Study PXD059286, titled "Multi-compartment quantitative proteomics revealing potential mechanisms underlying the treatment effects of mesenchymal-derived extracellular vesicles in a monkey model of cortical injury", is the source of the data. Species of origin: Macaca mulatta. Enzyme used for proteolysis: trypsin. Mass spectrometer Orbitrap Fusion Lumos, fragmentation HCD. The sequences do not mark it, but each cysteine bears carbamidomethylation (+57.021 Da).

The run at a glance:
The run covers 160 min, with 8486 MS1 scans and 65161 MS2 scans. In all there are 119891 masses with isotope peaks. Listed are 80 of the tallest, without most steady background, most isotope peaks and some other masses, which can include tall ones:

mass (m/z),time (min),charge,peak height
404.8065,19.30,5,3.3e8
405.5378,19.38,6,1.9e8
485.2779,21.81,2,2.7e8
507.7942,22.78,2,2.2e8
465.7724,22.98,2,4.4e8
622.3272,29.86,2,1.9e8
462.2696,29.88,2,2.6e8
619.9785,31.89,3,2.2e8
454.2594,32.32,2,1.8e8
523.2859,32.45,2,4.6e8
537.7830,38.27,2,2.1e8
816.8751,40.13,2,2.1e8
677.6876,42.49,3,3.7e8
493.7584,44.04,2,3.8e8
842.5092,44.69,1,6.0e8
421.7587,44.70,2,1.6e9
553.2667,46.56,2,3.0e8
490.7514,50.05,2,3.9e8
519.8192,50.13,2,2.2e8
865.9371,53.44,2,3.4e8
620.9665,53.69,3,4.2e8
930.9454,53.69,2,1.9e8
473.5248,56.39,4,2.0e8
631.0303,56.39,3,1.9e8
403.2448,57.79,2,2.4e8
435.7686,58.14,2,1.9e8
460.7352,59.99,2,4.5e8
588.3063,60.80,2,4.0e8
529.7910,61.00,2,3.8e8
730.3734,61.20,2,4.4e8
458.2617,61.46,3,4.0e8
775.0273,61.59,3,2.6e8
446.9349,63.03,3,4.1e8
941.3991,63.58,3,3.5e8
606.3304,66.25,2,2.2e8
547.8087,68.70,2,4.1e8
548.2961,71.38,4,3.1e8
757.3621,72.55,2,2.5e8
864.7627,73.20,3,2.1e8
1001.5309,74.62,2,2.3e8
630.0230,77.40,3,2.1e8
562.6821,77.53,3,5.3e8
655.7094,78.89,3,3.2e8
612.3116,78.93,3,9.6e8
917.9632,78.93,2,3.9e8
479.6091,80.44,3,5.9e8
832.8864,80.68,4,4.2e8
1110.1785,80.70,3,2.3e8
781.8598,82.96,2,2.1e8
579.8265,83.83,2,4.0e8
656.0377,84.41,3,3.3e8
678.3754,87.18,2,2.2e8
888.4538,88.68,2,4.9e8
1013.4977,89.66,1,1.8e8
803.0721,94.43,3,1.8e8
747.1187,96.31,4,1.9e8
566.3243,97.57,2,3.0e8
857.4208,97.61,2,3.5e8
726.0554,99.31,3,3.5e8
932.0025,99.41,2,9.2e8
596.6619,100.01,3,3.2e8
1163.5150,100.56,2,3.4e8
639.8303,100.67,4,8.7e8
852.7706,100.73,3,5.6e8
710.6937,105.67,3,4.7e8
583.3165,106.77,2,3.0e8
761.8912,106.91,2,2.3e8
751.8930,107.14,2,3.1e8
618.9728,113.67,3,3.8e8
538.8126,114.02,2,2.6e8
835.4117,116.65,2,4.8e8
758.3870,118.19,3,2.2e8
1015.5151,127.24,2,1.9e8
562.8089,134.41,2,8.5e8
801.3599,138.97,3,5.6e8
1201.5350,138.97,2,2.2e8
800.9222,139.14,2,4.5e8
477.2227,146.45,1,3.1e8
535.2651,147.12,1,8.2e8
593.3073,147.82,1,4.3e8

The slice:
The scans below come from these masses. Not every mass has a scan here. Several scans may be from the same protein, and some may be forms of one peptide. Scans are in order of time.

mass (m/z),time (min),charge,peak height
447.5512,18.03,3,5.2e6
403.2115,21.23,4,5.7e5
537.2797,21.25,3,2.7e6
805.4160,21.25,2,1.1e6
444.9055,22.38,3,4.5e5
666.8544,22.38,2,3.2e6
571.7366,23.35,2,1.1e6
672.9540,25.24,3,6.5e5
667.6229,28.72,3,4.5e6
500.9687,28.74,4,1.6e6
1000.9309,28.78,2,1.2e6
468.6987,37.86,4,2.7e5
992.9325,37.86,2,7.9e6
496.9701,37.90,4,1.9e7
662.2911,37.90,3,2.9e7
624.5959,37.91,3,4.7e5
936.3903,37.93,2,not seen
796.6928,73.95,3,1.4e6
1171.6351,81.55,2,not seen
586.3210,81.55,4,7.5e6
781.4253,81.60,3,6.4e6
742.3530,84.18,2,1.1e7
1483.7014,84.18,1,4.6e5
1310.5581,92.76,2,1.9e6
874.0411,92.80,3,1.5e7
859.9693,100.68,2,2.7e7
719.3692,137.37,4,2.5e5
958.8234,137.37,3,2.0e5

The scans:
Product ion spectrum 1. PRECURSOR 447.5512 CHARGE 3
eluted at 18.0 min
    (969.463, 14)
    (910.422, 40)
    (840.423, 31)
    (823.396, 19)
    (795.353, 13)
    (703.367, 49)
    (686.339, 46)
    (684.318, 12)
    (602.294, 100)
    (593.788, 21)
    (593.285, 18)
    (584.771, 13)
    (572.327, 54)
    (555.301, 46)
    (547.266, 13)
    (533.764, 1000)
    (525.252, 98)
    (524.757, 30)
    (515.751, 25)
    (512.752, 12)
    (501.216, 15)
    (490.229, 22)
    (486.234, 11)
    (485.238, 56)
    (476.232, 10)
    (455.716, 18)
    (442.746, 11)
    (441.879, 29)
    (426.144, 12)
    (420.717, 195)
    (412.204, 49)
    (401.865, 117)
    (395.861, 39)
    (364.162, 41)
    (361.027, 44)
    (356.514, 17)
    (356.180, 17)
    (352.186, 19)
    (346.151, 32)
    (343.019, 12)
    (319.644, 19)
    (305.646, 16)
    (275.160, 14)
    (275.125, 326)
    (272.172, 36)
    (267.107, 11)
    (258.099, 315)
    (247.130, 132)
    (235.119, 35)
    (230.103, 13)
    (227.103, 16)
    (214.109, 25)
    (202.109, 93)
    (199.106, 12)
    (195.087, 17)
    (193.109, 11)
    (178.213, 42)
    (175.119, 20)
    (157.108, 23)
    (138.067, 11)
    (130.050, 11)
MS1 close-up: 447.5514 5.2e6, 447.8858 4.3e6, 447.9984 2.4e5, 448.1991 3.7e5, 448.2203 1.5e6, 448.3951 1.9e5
Marked peaks: 175.119 is y1, 272.172 is y2, 572.327 is y5, 703.367 is y6, 352.186 is y6(2+), 840.423 is y7, 420.717 is y7(2+), 969.463 is y8, 485.238 is y8(2+), 533.764 is y9(2+), 356.180 is y9(3+), 602.294 is y10(2+), 401.865 is y10(3+), 275.125 is b2, 138.067 is b2(2+), 501.216 is b4, 319.644 is b5(2+), 157.108 is y1-18, 555.301 is y5-17, 686.339 is y6-17, 823.396 is y7-17, 412.204 is y7-17(2+), 476.232 is y8-18(2+), 524.757 is y9-18(2+), 525.252 is y9-17(2+), 593.285 is y10-18(2+), 247.130 is a2, 441.879 is precursor-17(3+), 199.106 is int(PE-28), 227.103 is int(PE), 235.119 is int(HP), 267.107 is int(EH), 346.151 is int(HPE-18), 364.162 is int(HPE), 356.514 is y9(3+) M+1, 593.788 is y10-18(2+) M+1
Putative IDs: {"HHPEHMSGRPR": "99%"}
From: Fibronectin (FN1, G7N8U7)

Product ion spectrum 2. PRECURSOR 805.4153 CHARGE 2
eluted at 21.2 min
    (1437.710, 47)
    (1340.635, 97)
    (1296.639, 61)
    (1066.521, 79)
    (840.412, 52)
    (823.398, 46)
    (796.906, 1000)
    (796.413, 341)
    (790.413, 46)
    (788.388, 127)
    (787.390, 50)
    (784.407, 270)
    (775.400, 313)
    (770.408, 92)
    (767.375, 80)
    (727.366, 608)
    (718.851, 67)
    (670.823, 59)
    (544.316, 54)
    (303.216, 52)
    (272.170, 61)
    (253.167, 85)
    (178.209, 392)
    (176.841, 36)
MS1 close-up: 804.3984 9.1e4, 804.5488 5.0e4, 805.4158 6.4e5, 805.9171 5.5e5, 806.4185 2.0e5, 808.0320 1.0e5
Against scan 1, this peptide measures about 269.18 Da heavier. The peaks in common include that scan's y2 and y7. Moved by the same mass: that scan's b2 to 544.316 (b4 here), b4 to 770.408 (b6 here).
Marked peaks: 272.170 is y2, 840.412 is y7, 1066.521 is y9, 1340.635 is y11, 670.823 is y11(2+), 544.316 is b4, 770.408 is b6, 823.398 is y7-17, 253.167 is b2-17, 796.413 is precursor-18(2+), 796.906 is precursor-17(2+)
Putative IDs: {"IRHHPEHMSGRPR": "90%"}
From: Fibronectin (FN1, G7N8U7)

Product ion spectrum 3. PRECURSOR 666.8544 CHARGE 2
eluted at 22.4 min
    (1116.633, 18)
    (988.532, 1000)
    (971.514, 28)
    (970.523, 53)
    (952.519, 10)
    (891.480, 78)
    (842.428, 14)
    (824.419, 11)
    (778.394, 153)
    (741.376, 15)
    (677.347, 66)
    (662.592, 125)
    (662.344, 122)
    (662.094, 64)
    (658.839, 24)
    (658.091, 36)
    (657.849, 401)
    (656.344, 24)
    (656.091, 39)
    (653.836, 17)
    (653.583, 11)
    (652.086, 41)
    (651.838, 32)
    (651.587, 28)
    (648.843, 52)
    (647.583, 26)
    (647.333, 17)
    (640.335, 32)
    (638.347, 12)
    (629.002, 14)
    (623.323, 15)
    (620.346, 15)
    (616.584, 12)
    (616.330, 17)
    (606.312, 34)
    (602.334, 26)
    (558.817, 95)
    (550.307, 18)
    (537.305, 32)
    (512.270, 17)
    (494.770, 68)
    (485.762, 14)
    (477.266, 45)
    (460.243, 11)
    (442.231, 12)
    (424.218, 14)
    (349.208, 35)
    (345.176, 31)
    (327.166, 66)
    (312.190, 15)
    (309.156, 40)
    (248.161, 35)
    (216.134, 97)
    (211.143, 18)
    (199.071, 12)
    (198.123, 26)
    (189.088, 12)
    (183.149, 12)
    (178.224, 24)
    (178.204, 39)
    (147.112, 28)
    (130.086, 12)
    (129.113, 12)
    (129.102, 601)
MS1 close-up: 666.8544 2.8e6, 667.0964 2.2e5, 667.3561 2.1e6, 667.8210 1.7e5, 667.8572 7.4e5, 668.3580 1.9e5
Marked peaks: 147.112 is y1, 248.161 is y2, 349.208 is y3, 477.266 is y4, 606.312 is y5, 677.347 is y6, 778.394 is y7, 891.480 is y8, 988.532 is y9, 494.770 is y9(2+), 1116.633 is y10, 558.817 is y10(2+), 602.334 is y11(2+), 345.176 is b3, 442.231 is b4, 129.102 is y1-18, 130.086 is y1-17, 460.243 is y4-17, 970.523 is y9-18, 971.514 is y9-17, 485.762 is y9-18(2+), 550.307 is y10-17(2+), 199.071 is b2-18, 327.166 is b3-18, 424.218 is b4-18, 537.305 is b5-18, 638.347 is b6-18, 189.088 is a2, 657.849 is precursor-18(2+), 183.149 is int(PL-28), 198.123 is int(SK-18), 211.143 is int(PL), 216.134 is int(SK), 312.190 is int(PLT), 512.270 is int(PLTAE), 640.335 is int(PLTAEQ)
Putative IDs: {"ESKPLTAEQTTK": "99%"}
From: Fibronectin (FN1, G7N8U7)

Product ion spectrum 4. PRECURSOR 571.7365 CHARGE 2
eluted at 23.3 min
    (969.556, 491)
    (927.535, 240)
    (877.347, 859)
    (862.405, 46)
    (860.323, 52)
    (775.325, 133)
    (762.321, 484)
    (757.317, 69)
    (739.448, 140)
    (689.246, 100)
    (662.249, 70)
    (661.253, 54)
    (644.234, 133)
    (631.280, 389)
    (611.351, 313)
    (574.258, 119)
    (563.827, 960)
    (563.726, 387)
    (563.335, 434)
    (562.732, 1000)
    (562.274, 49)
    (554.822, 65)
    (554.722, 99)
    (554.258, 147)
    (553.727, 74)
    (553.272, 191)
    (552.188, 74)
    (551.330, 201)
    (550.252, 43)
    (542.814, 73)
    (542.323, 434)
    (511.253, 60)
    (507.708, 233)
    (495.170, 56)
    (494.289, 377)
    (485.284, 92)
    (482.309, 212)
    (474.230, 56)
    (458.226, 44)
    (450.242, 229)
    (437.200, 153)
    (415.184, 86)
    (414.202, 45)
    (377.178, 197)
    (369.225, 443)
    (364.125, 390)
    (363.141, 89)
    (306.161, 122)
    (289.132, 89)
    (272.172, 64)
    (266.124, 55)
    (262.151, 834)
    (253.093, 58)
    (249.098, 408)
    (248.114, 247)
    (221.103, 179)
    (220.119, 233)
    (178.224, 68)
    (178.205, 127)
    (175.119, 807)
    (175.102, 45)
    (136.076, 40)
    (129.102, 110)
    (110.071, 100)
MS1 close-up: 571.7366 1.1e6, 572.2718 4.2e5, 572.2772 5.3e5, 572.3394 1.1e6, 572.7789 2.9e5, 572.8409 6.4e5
Marked peaks: 175.119 is y1, 306.161 is y2, 437.200 is y3, 574.258 is y4, 631.280 is y5, 762.321 is y6, 877.347 is y7, 507.708 is y8(2+), 266.124 is b2, 289.132 is y2-17, 860.323 is y7-17, 248.114 is b2-18, 249.098 is b2-17, 363.141 is b3-18, 364.125 is b3-17, 495.170 is b4-17, 552.188 is b5-17, 689.246 is b6-17, 562.732 is precursor-18(2+), 253.093 is int(HD), 110.071 is immonium H
Putative IDs: {"QHDMGHMMR": "99%"}
From: Fibronectin (FN1, G7N8U7)

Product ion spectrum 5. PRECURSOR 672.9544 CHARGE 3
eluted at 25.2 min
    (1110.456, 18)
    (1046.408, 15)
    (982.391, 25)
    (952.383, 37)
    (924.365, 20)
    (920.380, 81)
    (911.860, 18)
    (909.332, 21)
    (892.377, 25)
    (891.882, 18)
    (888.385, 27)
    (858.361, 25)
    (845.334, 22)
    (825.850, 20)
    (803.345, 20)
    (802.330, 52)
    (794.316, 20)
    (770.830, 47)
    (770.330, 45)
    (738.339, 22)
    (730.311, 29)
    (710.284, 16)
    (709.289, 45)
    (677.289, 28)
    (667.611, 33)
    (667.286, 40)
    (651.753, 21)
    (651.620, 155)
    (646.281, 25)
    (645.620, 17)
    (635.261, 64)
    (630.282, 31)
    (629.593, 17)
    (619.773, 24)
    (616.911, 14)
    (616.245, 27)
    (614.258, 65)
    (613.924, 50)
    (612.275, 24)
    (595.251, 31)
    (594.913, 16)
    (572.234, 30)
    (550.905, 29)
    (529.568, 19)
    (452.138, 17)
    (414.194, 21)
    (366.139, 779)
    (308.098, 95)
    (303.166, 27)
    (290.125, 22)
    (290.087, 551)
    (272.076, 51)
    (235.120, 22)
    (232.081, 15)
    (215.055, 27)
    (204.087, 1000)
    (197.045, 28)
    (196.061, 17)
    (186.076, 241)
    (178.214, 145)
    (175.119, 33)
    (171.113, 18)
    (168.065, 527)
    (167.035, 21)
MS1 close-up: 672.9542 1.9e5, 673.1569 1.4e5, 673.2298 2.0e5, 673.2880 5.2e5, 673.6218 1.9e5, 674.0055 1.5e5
Marked peaks: 175.119 is y1, 794.316 is y6, 909.332 is y7, 1046.408 is y8, 709.289 is y11(2+), 802.330 is y12(2+), 952.383 is y15(2+), 635.261 is y15(3+), 171.113 is b2, 414.194 is b4, 612.275 is b10(2+), 730.311 is y6-64, 845.334 is y7-64, 982.391 is y8-64, 1110.456 is y9-64, 770.330 is y12-64(2+), 920.380 is y15-64(2+), 677.289 is b11-17(2+), 651.620 is precursor-64(3+), 667.286 is precursor-17(3+), 770.830 is y12-64(2+) M+1
Putative IDs: {"IGDQWDKQHDM(+15.99)GHMM(+15.99)R": "30%", "IGDQWDKQHDM(+15.99)GHM(+15.99)MR": "30%", "IGDQWDKQHDMGHM(+15.99)M(+15.99)R": "25%"}
The doubt is over which residue is modified.
From: Fibronectin (FN1, G7N8U7)

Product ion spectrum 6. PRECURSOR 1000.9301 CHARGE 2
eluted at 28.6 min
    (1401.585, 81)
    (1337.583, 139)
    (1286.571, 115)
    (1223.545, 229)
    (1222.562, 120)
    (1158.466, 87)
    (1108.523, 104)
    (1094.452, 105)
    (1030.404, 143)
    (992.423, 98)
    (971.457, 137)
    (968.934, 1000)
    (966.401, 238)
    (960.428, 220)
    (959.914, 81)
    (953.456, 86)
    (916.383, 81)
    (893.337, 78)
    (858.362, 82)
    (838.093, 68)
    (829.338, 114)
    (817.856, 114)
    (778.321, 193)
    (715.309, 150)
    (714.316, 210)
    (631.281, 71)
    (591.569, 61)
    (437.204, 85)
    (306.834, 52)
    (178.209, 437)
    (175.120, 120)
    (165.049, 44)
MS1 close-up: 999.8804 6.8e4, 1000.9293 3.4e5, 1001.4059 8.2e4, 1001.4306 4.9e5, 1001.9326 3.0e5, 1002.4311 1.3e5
Against scan 4, this peptide measures about 858.39 Da heavier. Shared peaks include scan 4's y1, y3 and y5.
Marked peaks: 175.120 is y1, 437.204 is y3, 631.281 is y5, 778.321 is y6, 893.337 is y7, 1030.404 is y8, 1158.466 is y9, 1286.571 is y10, 1401.585 is y11, 858.362 is y13(2+), 715.309 is b6, 971.457 is b8, 1108.523 is b9, 1223.545 is b10, 714.316 is b12(2+), 966.401 is y8-64, 1222.562 is y10-64, 1337.583 is y11-64, 953.456 is b8-18, 968.934 is precursor-64(2+), 992.423 is precursor-17(2+)
Putative IDs: {"IGDQWDKQHDM(+15.99)GHMMR": "95%"}
From: Fibronectin (FN1, G7N8U7)

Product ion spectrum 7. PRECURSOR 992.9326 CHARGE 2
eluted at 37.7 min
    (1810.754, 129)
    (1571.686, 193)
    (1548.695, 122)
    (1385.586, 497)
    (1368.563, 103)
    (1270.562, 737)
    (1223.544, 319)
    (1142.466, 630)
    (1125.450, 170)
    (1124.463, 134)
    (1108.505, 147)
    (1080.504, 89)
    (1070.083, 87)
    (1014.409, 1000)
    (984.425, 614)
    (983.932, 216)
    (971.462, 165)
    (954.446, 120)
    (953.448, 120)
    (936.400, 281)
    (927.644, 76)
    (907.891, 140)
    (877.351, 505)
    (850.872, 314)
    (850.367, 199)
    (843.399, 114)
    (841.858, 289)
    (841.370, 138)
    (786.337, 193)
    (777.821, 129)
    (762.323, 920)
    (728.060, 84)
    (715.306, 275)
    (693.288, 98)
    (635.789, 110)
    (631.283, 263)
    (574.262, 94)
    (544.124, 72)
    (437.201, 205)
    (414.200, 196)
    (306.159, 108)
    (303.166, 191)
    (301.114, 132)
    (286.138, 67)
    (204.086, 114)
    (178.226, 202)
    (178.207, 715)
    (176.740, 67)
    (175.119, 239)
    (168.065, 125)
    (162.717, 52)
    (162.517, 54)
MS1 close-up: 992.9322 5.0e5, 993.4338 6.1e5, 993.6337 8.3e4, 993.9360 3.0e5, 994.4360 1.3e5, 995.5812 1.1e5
Relative to scan 6, this peptide measures about 16.00 Da lighter. The peaks in common include that scan's b6, b8, b9, b10, y1, y3 and y5. Shifted by that mass: scan 6's y6 to 762.323, y7 to 877.351, y8 to 1014.409, y9 to 1142.466, y10 to 1270.562.
Marked peaks: 175.119 is y1, 306.159 is y2, 437.201 is y3, 574.262 is y4, 631.283 is y5, 762.323 is y6, 877.351 is y7, 1014.409 is y8, 1142.466 is y9, 1270.562 is y10, 635.789 is y10(2+), 1385.586 is y11, 693.288 is y11(2+), 1571.686 is y12, 786.337 is y12(2+), 850.367 is y13(2+), 907.891 is y14(2+), 936.400 is y15(2+), 286.138 is b3, 414.200 is b4, 715.306 is b6, 843.399 is b7, 971.462 is b8, 1108.505 is b9, 1223.544 is b10, 1810.754 is b15, 1124.463 is y9-18, 1125.450 is y9-17, 1368.563 is y11-17, 777.821 is y12-17(2+), 841.370 is y13-18(2+), 841.858 is y13-17(2+), 953.448 is b8-18, 954.446 is b8-17, 983.932 is precursor-18(2+), 984.425 is precursor-17(2+), 301.114 is int(GDQ), 850.872 is y13(2+) M+1
Putative IDs: {"IGDQWDKQHDMGHMMR": "99%"}
From: Fibronectin (FN1, G7N8U7)

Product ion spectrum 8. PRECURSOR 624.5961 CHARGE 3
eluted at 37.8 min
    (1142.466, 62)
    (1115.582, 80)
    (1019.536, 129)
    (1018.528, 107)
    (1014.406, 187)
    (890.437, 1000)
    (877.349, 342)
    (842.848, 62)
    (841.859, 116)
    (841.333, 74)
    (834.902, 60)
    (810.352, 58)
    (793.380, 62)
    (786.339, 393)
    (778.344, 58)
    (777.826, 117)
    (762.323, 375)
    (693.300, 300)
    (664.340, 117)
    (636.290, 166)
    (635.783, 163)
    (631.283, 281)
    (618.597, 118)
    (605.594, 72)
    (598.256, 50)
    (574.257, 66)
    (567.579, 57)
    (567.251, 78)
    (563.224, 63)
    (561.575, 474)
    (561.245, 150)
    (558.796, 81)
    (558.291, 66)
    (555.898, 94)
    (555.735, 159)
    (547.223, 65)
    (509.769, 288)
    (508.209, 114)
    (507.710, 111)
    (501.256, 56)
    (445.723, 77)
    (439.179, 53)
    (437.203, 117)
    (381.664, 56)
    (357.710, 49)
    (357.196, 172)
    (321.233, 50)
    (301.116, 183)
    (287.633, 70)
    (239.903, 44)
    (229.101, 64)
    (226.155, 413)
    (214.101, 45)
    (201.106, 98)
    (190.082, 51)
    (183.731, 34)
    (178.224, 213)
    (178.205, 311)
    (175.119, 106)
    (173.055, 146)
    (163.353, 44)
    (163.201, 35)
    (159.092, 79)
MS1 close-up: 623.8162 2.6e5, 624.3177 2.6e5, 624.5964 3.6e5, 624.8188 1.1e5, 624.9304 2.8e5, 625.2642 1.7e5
Compared with scan 7, the neutral mass is about 113.08 Da lighter. The peaks in common include scan 7's y5, y6, y7, y8, y9, y10(2+), y11(2+) and y12(2+). Shifted by that mass: that scan's b3 to 173.055 (b2 here), b4 to 301.116 (b3 here).
Marked peaks: 175.119 is y1, 437.203 is y3, 574.257 is y4, 287.633 is y4(2+), 631.283 is y5, 762.323 is y6, 381.664 is y6(2+), 877.349 is y7, 439.179 is y7(2+), 1014.406 is y8, 507.710 is y8(2+), 1142.466 is y9, 635.783 is y10(2+), 693.300 is y11(2+), 786.339 is y12(2+), 567.251 is y13(3+), 605.594 is y14(3+), 173.055 is b2, 301.116 is b3, 555.735 is b9(2+), 563.224 is y9-17(2+), 777.826 is y12-17(2+), 841.859 is y13-17(2+), 547.223 is b9-17(2+), 618.597 is precursor-18(3+), 159.092 is immonium W, 508.209 is y8(2+) M+1, 636.290 is y10(2+) M+1
Putative IDs: {"GDQWDKQHDMGHMMR": "99%"}
From: Fibronectin (FN1, G7N8U7)

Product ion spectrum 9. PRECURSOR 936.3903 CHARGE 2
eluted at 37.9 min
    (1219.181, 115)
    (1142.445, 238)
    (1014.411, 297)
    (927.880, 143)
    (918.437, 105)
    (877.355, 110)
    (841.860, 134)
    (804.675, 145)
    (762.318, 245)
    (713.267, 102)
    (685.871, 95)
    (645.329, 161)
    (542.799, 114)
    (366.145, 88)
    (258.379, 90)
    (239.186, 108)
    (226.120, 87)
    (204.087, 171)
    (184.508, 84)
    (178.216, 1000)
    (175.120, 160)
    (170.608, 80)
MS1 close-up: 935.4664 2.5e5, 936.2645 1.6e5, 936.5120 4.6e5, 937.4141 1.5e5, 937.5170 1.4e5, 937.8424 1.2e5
The same neutral mass as scan 8, at another charge and at about the same time. The peaks in common include that scan's y1, y6, y7, y8 and y9.
Marked peaks: 175.120 is y1, 762.318 is y6, 877.355 is y7, 1014.411 is y8, 1142.445 is y9, 841.860 is y13-17(2+), 927.880 is precursor-17(2+)
Putative IDs: {"GDQWDKQHDMGHMMR": "90%"}
From: Fibronectin (FN1, G7N8U7)

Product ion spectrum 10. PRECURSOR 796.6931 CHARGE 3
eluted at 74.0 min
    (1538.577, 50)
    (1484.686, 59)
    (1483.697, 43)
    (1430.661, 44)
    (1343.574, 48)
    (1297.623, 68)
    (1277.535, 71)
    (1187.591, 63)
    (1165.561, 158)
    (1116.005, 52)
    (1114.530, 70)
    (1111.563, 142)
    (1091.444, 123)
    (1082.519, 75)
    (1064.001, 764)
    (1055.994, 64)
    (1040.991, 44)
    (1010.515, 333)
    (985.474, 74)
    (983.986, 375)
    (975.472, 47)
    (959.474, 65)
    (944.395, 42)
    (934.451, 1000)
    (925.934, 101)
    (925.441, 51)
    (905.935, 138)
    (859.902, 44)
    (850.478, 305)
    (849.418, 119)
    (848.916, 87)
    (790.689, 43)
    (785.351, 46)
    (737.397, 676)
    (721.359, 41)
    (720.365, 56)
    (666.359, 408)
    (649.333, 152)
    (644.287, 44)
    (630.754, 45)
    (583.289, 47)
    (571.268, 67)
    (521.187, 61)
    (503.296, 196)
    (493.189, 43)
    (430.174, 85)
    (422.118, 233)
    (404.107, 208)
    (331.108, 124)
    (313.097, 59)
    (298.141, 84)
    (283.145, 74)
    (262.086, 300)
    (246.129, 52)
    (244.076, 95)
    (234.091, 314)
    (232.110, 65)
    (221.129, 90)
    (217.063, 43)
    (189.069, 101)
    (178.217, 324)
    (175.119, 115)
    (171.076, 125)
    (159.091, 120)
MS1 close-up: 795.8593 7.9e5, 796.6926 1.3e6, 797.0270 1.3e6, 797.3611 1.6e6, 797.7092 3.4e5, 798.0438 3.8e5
Marked peaks: 175.119 is y1, 503.296 is y4, 666.359 is y5, 737.397 is y6, 850.478 is y7, 1010.515 is y8, 1111.563 is y9, 1297.623 is y10, 649.333 is y10(2+), 1483.697 is y12, 848.916 is y14(2+), 905.935 is y15(2+), 934.451 is y16(2+), 983.986 is y17(2+), 1064.001 is y18(2+), 1114.530 is y19(2+), 262.086 is b2, 422.118 is b3, 521.187 is b4, 1091.444 is b10, 1277.535 is b11, 1538.577 is b13, 720.365 is y6-17, 925.441 is y16-18(2+), 925.934 is y16-17(2+), 975.472 is y17-17(2+), 244.076 is b2-18, 404.107 is b3-18, 944.395 is b9-18, 630.754 is b11-17(2+), 234.091 is a2, 493.189 is a4, 790.689 is precursor-18(3+), 159.091 is immonium W, 849.418 is y14(2+) M+1
Putative IDs: {"CTCVGNGRGEWTCIAYSQLR": "99%"}
From: Fibronectin (FN1, G7N8U7)

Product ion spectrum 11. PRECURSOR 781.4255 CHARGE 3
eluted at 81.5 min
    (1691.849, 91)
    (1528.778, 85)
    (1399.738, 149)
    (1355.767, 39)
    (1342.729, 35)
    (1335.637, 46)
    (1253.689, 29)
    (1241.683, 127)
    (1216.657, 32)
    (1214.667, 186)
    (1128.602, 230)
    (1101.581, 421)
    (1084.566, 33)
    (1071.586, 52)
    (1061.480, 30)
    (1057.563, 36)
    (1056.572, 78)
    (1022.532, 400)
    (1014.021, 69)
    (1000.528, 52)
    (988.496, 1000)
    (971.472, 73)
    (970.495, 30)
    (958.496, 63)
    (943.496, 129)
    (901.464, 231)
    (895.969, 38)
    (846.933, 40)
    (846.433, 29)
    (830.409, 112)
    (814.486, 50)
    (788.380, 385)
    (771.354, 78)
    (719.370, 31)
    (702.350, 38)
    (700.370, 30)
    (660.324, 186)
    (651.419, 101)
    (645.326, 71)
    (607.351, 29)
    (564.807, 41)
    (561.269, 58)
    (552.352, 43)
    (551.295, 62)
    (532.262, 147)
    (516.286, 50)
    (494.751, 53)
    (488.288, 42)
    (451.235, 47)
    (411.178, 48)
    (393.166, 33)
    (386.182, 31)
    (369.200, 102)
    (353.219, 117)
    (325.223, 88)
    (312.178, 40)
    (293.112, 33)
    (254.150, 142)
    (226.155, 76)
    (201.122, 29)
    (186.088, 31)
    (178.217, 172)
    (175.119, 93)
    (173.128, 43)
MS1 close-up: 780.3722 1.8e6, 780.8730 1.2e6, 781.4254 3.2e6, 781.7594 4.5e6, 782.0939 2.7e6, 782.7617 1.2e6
Marked peaks: 175.119 is y1, 312.178 is y2, 369.200 is y3, 532.262 is y4, 660.324 is y5, 788.380 is y6, 901.464 is y7, 451.235 is y7(2+), 988.496 is y8, 494.751 is y8(2+), 1101.581 is y9, 551.295 is y9(2+), 1214.667 is y10, 1342.729 is y11, 1399.738 is y12, 700.370 is y12(2+), 1528.778 is y13, 1691.849 is y14, 846.433 is y14(2+), 895.969 is y15(2+), 1022.532 is y18(2+), 552.352 is b6, 651.419 is b7, 814.486 is b8, 1128.602 is b11, 564.807 is b11(2+), 1241.683 is b12, 1084.566 is b20(2+), 771.354 is y6-17, 386.182 is y6-17(2+), 970.495 is y8-18, 971.472 is y8-17, 1014.021 is y18-17(2+), 173.128 is int(IS-28), 186.088 is int(GQ), 201.122 is int(IS), 226.155 is int(KP), 254.150 is int(PGV), 293.112 is int(YE), 353.219 is int(PGVV), 645.326 is int(PGVVYE), 846.933 is y14(2+) M+1
Putative IDs: {"GLKPGVVYEGQLISIQQYGHR": "99%"}
From: Fibronectin (FN1, G7N8U7)

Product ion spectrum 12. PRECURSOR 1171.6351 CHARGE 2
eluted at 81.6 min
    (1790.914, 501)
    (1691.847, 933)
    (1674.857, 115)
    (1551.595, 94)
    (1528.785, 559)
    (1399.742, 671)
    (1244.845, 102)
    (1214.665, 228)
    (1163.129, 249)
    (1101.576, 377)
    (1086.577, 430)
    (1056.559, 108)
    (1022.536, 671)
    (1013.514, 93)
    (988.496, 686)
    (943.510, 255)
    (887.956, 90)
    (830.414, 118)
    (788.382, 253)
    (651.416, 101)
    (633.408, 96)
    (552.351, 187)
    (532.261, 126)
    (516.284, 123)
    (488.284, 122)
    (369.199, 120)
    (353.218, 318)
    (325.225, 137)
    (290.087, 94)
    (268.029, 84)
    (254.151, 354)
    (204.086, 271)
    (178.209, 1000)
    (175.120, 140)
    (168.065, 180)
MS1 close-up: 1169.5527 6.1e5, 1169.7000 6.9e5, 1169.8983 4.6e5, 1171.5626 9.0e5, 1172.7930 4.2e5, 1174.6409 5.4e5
The same neutral mass as scan 11, at another charge and at about the same time. Shared peaks include scan 11's y6, y8, y9, y10, y12, y13, y14 and y18(2+).
Marked peaks: 175.120 is y1, 369.199 is y3, 532.261 is y4, 788.382 is y6, 988.496 is y8, 1101.576 is y9, 1214.665 is y10, 1399.742 is y12, 1528.785 is y13, 1691.847 is y14, 1790.914 is y15, 1022.536 is y18(2+), 1086.577 is y19(2+), 552.351 is b6, 651.416 is b7, 633.408 is b7-18, 1163.129 is precursor-17(2+), 254.151 is int(PGV), 353.218 is int(PGVV), 516.284 is int(PGVVY)
Putative IDs: {"GLKPGVVYEGQLISIQQYGHR": "99%"}
From: Fibronectin (FN1, G7N8U7)

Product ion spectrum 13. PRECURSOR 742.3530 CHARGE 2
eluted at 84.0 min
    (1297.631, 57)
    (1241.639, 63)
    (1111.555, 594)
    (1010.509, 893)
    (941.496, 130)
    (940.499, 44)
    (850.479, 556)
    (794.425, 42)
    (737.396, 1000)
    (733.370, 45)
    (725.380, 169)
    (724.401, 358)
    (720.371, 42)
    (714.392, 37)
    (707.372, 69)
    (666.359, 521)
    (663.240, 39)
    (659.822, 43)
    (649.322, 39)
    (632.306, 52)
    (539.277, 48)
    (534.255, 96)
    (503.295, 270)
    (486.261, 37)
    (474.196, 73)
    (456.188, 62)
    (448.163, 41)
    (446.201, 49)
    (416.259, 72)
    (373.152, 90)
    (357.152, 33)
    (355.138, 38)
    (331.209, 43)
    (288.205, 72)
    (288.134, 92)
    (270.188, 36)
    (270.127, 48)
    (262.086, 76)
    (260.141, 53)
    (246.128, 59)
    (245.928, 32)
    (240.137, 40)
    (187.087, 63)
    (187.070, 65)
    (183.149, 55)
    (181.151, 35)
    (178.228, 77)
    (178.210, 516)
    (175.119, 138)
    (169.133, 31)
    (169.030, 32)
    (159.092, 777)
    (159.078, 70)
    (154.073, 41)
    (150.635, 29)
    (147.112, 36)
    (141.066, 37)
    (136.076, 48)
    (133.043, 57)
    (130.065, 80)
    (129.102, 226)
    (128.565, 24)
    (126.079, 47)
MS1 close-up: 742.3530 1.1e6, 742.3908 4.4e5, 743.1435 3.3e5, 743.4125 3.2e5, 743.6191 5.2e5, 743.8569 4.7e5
Compared with scan 10, the neutral mass is about 904.37 Da lighter. The peaks in common include that scan's y4, y5, y6, y7, y8, y9, y10 and y10(2+).
Marked peaks: 175.119 is y1, 288.205 is y2, 416.259 is y3, 503.295 is y4, 666.359 is y5, 737.396 is y6, 850.479 is y7, 1010.509 is y8, 1111.555 is y9, 1297.631 is y10, 649.322 is y10(2+), 187.070 is b2, 373.152 is b3, 474.196 is b4, 486.261 is y4-17, 720.371 is y6-17, 355.138 is b3-18, 456.188 is b4-18, 159.078 is a2, 446.201 is a4, 260.141 is int(WT-28), 262.086 is int(TC), 288.134 is int(WT), 448.163 is int(WTC), 133.043 is immonium C(cam), 136.076 is immonium Y, 159.092 is immonium W
Putative IDs: {"GEWTCIAYSQLR": "99%"}
From: Fibronectin (FN1, G7N8U7)

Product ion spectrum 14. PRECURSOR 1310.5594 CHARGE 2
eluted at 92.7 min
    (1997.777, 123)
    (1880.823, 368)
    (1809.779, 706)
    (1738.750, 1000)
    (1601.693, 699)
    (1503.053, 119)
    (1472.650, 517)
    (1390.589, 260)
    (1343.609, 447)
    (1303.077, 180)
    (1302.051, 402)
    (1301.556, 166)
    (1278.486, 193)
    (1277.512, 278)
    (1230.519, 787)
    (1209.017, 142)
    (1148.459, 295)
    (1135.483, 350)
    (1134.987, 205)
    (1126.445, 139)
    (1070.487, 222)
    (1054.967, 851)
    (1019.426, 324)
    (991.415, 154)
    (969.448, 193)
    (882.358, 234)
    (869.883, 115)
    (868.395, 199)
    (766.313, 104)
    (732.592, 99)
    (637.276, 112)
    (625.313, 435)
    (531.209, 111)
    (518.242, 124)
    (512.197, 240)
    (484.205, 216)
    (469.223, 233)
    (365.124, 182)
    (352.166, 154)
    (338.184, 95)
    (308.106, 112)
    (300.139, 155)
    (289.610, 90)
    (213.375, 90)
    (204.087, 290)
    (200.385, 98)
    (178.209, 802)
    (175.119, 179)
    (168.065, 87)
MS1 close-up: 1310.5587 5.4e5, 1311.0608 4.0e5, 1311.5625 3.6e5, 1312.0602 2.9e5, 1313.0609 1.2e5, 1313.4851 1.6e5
Marked peaks: 175.119 is y1, 338.184 is y2, 469.223 is y3, 625.313 is y5, 868.395 is y7, 969.448 is y8, 1070.487 is y9, 1230.519 is y10, 1343.609 is y11, 1472.650 is y12, 1601.693 is y13, 1738.750 is y14, 869.883 is y14(2+), 1809.779 is y15, 1880.823 is y16, 1054.967 is y18(2+), 1134.987 is y19(2+), 352.166 is b3, 512.197 is b4, 882.358 is b8, 1019.426 is b9, 1148.459 is b10, 1277.512 is b11, 1390.589 is b12, 484.205 is a4, 1301.556 is precursor-18(2+), 1302.051 is precursor-17(2+), 300.139 is int(PMA), 308.106 is int(FC), 637.276 is int(PMAAHE), 1135.483 is y19(2+) M+1
Putative IDs: {"FGFCPMAAHEEICTTNEGVMYR": "99%"}
From: Fibronectin (FN1, G7N8U7)

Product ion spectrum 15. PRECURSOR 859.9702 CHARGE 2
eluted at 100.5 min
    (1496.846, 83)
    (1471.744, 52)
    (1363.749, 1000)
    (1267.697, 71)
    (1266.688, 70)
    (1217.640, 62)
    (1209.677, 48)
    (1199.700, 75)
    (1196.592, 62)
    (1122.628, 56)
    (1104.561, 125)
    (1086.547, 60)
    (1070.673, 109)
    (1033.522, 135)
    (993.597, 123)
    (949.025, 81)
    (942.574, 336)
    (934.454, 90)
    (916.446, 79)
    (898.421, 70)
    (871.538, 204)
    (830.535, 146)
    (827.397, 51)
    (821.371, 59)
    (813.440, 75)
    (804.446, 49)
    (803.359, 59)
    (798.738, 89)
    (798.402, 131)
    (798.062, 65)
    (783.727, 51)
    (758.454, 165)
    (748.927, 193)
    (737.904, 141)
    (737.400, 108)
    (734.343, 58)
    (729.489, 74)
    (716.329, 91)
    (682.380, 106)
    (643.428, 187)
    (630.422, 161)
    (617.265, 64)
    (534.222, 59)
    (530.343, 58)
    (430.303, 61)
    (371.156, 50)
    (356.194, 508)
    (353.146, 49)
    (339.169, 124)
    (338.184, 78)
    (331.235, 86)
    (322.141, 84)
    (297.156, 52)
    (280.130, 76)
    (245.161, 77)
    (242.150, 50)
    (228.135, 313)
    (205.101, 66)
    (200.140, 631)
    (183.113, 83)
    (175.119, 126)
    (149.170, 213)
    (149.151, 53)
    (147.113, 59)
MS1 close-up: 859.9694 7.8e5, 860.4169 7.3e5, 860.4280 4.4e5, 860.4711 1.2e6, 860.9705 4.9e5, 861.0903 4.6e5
Marked peaks: 147.113 is y1, 331.235 is y3, 430.303 is y4, 630.422 is y6, 729.489 is y7, 830.535 is y8, 993.597 is y9, 1209.677 is y11, 1266.688 is y12, 1363.749 is y13, 682.380 is y13(2+), 228.135 is b2, 356.194 is b3, 737.400 is y14-18(2+), 338.184 is b3-18, 339.169 is b3-17, 200.140 is a2, 242.150 is int(LQ), 371.156 is int(PGSE), 534.222 is int(PGSEY), 737.904 is y14-18(2+) M+1, 1267.697 is y12 M+1
Putative IDs: {"NLQPGSEYTVSLVAIK": "99%"}
From: Fibronectin (FN1, G7N8U7)

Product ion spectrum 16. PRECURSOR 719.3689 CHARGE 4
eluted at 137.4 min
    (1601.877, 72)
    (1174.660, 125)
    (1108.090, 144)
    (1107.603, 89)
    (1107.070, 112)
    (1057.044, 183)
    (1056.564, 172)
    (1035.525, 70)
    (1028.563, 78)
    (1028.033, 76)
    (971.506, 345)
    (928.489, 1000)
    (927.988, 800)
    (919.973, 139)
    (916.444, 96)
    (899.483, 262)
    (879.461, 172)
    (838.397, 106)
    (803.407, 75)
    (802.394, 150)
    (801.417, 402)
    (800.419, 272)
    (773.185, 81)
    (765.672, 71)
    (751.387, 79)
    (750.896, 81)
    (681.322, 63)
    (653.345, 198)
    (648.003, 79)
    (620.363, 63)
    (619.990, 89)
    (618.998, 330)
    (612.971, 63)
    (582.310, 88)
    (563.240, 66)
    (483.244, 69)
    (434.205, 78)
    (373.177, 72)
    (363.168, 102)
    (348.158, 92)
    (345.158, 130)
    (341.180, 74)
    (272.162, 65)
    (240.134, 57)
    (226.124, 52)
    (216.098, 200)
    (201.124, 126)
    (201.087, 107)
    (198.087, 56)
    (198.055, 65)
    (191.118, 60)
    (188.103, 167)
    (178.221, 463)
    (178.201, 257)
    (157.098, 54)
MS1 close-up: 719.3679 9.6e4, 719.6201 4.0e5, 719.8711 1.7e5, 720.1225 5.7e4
Marked peaks: 483.244 is y4, 582.310 is y5, 653.345 is y6, 800.419 is y7, 899.483 is y8, 1174.660 is y10, 750.896 is y12(2+), 801.417 is y13(2+), 879.461 is y15(2+), 927.988 is y16(2+), 618.998 is y16(3+), 971.506 is y17(2+), 648.003 is y17(3+), 1028.033 is y18(2+), 1056.564 is y19(2+), 1107.070 is y20(2+), 216.098 is b2, 363.168 is b3, 434.205 is b4, 563.240 is b5, 198.087 is b2-18, 345.158 is b3-18, 916.444 is b9-17, 188.103 is a2, 157.098 is int(GV), 201.087 is int(AE), 201.124 is int(VT), 272.162 is int(TGL), 341.180 is int(SPGV), 348.158 is int(FAE), 681.322 is int(PGVTYY), 928.489 is y16(2+) M+1
Putative IDs: {"NTFAEVTGLSPGVTYYFKVFAVNHGR": "99%"}
From: Fibronectin (FN1, G7N8U7)

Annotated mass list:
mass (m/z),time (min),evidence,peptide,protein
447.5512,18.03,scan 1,HHPEHMSGRPR,FN1
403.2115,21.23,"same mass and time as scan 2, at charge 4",IRHHPEHMSGRPR,FN1
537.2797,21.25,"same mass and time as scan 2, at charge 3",IRHHPEHMSGRPR,FN1
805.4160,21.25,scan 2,IRHHPEHMSGRPR,FN1
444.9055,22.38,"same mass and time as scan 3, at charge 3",ESKPLTAEQTTK,FN1
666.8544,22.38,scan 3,ESKPLTAEQTTK,FN1
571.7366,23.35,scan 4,QHDMGHMMR,FN1
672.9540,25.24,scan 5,IGDQWDKQHDM(+15.99)GHMM(+15.99)R (site uncertain),FN1
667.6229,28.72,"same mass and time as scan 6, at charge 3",IGDQWDKQHDM(+15.99)GHMMR,FN1
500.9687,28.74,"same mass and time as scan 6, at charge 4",IGDQWDKQHDM(+15.99)GHMMR,FN1
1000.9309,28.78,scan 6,IGDQWDKQHDM(+15.99)GHMMR,FN1
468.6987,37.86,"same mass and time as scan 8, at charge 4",GDQWDKQHDMGHMMR,FN1
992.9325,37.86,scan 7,IGDQWDKQHDMGHMMR,FN1
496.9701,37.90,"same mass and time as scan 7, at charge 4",IGDQWDKQHDMGHMMR,FN1
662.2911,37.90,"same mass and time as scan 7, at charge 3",IGDQWDKQHDMGHMMR,FN1
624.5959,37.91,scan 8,GDQWDKQHDMGHMMR,FN1
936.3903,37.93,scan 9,GDQWDKQHDMGHMMR,FN1
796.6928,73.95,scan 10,CTCVGNGRGEWTCIAYSQLR,FN1
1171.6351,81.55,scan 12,GLKPGVVYEGQLISIQQYGHR,FN1
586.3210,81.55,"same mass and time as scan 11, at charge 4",GLKPGVVYEGQLISIQQYGHR,FN1
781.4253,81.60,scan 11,GLKPGVVYEGQLISIQQYGHR,FN1
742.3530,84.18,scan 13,GEWTCIAYSQLR,FN1
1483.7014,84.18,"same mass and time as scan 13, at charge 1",GEWTCIAYSQLR,FN1
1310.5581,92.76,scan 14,FGFCPMAAHEEICTTNEGVMYR,FN1
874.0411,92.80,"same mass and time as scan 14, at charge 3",FGFCPMAAHEEICTTNEGVMYR,FN1
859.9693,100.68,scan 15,NLQPGSEYTVSLVAIK,FN1
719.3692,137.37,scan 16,NTFAEVTGLSPGVTYYFKVFAVNHGR,FN1
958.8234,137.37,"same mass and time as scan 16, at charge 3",NTFAEVTGLSPGVTYYFKVFAVNHGR,FN1

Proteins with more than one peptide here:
- Scans 1, 2, 3, 4, 5, 6, 7, 8, 9, 10, 11, 12, 13, 14, 15 and 16: 12 peptides of Fibronectin (FN1, G7N8U7). These scans cover residues 458-515, 670-690, 959-996, 1055-1070 and 1481-1493 of its 2477 residues.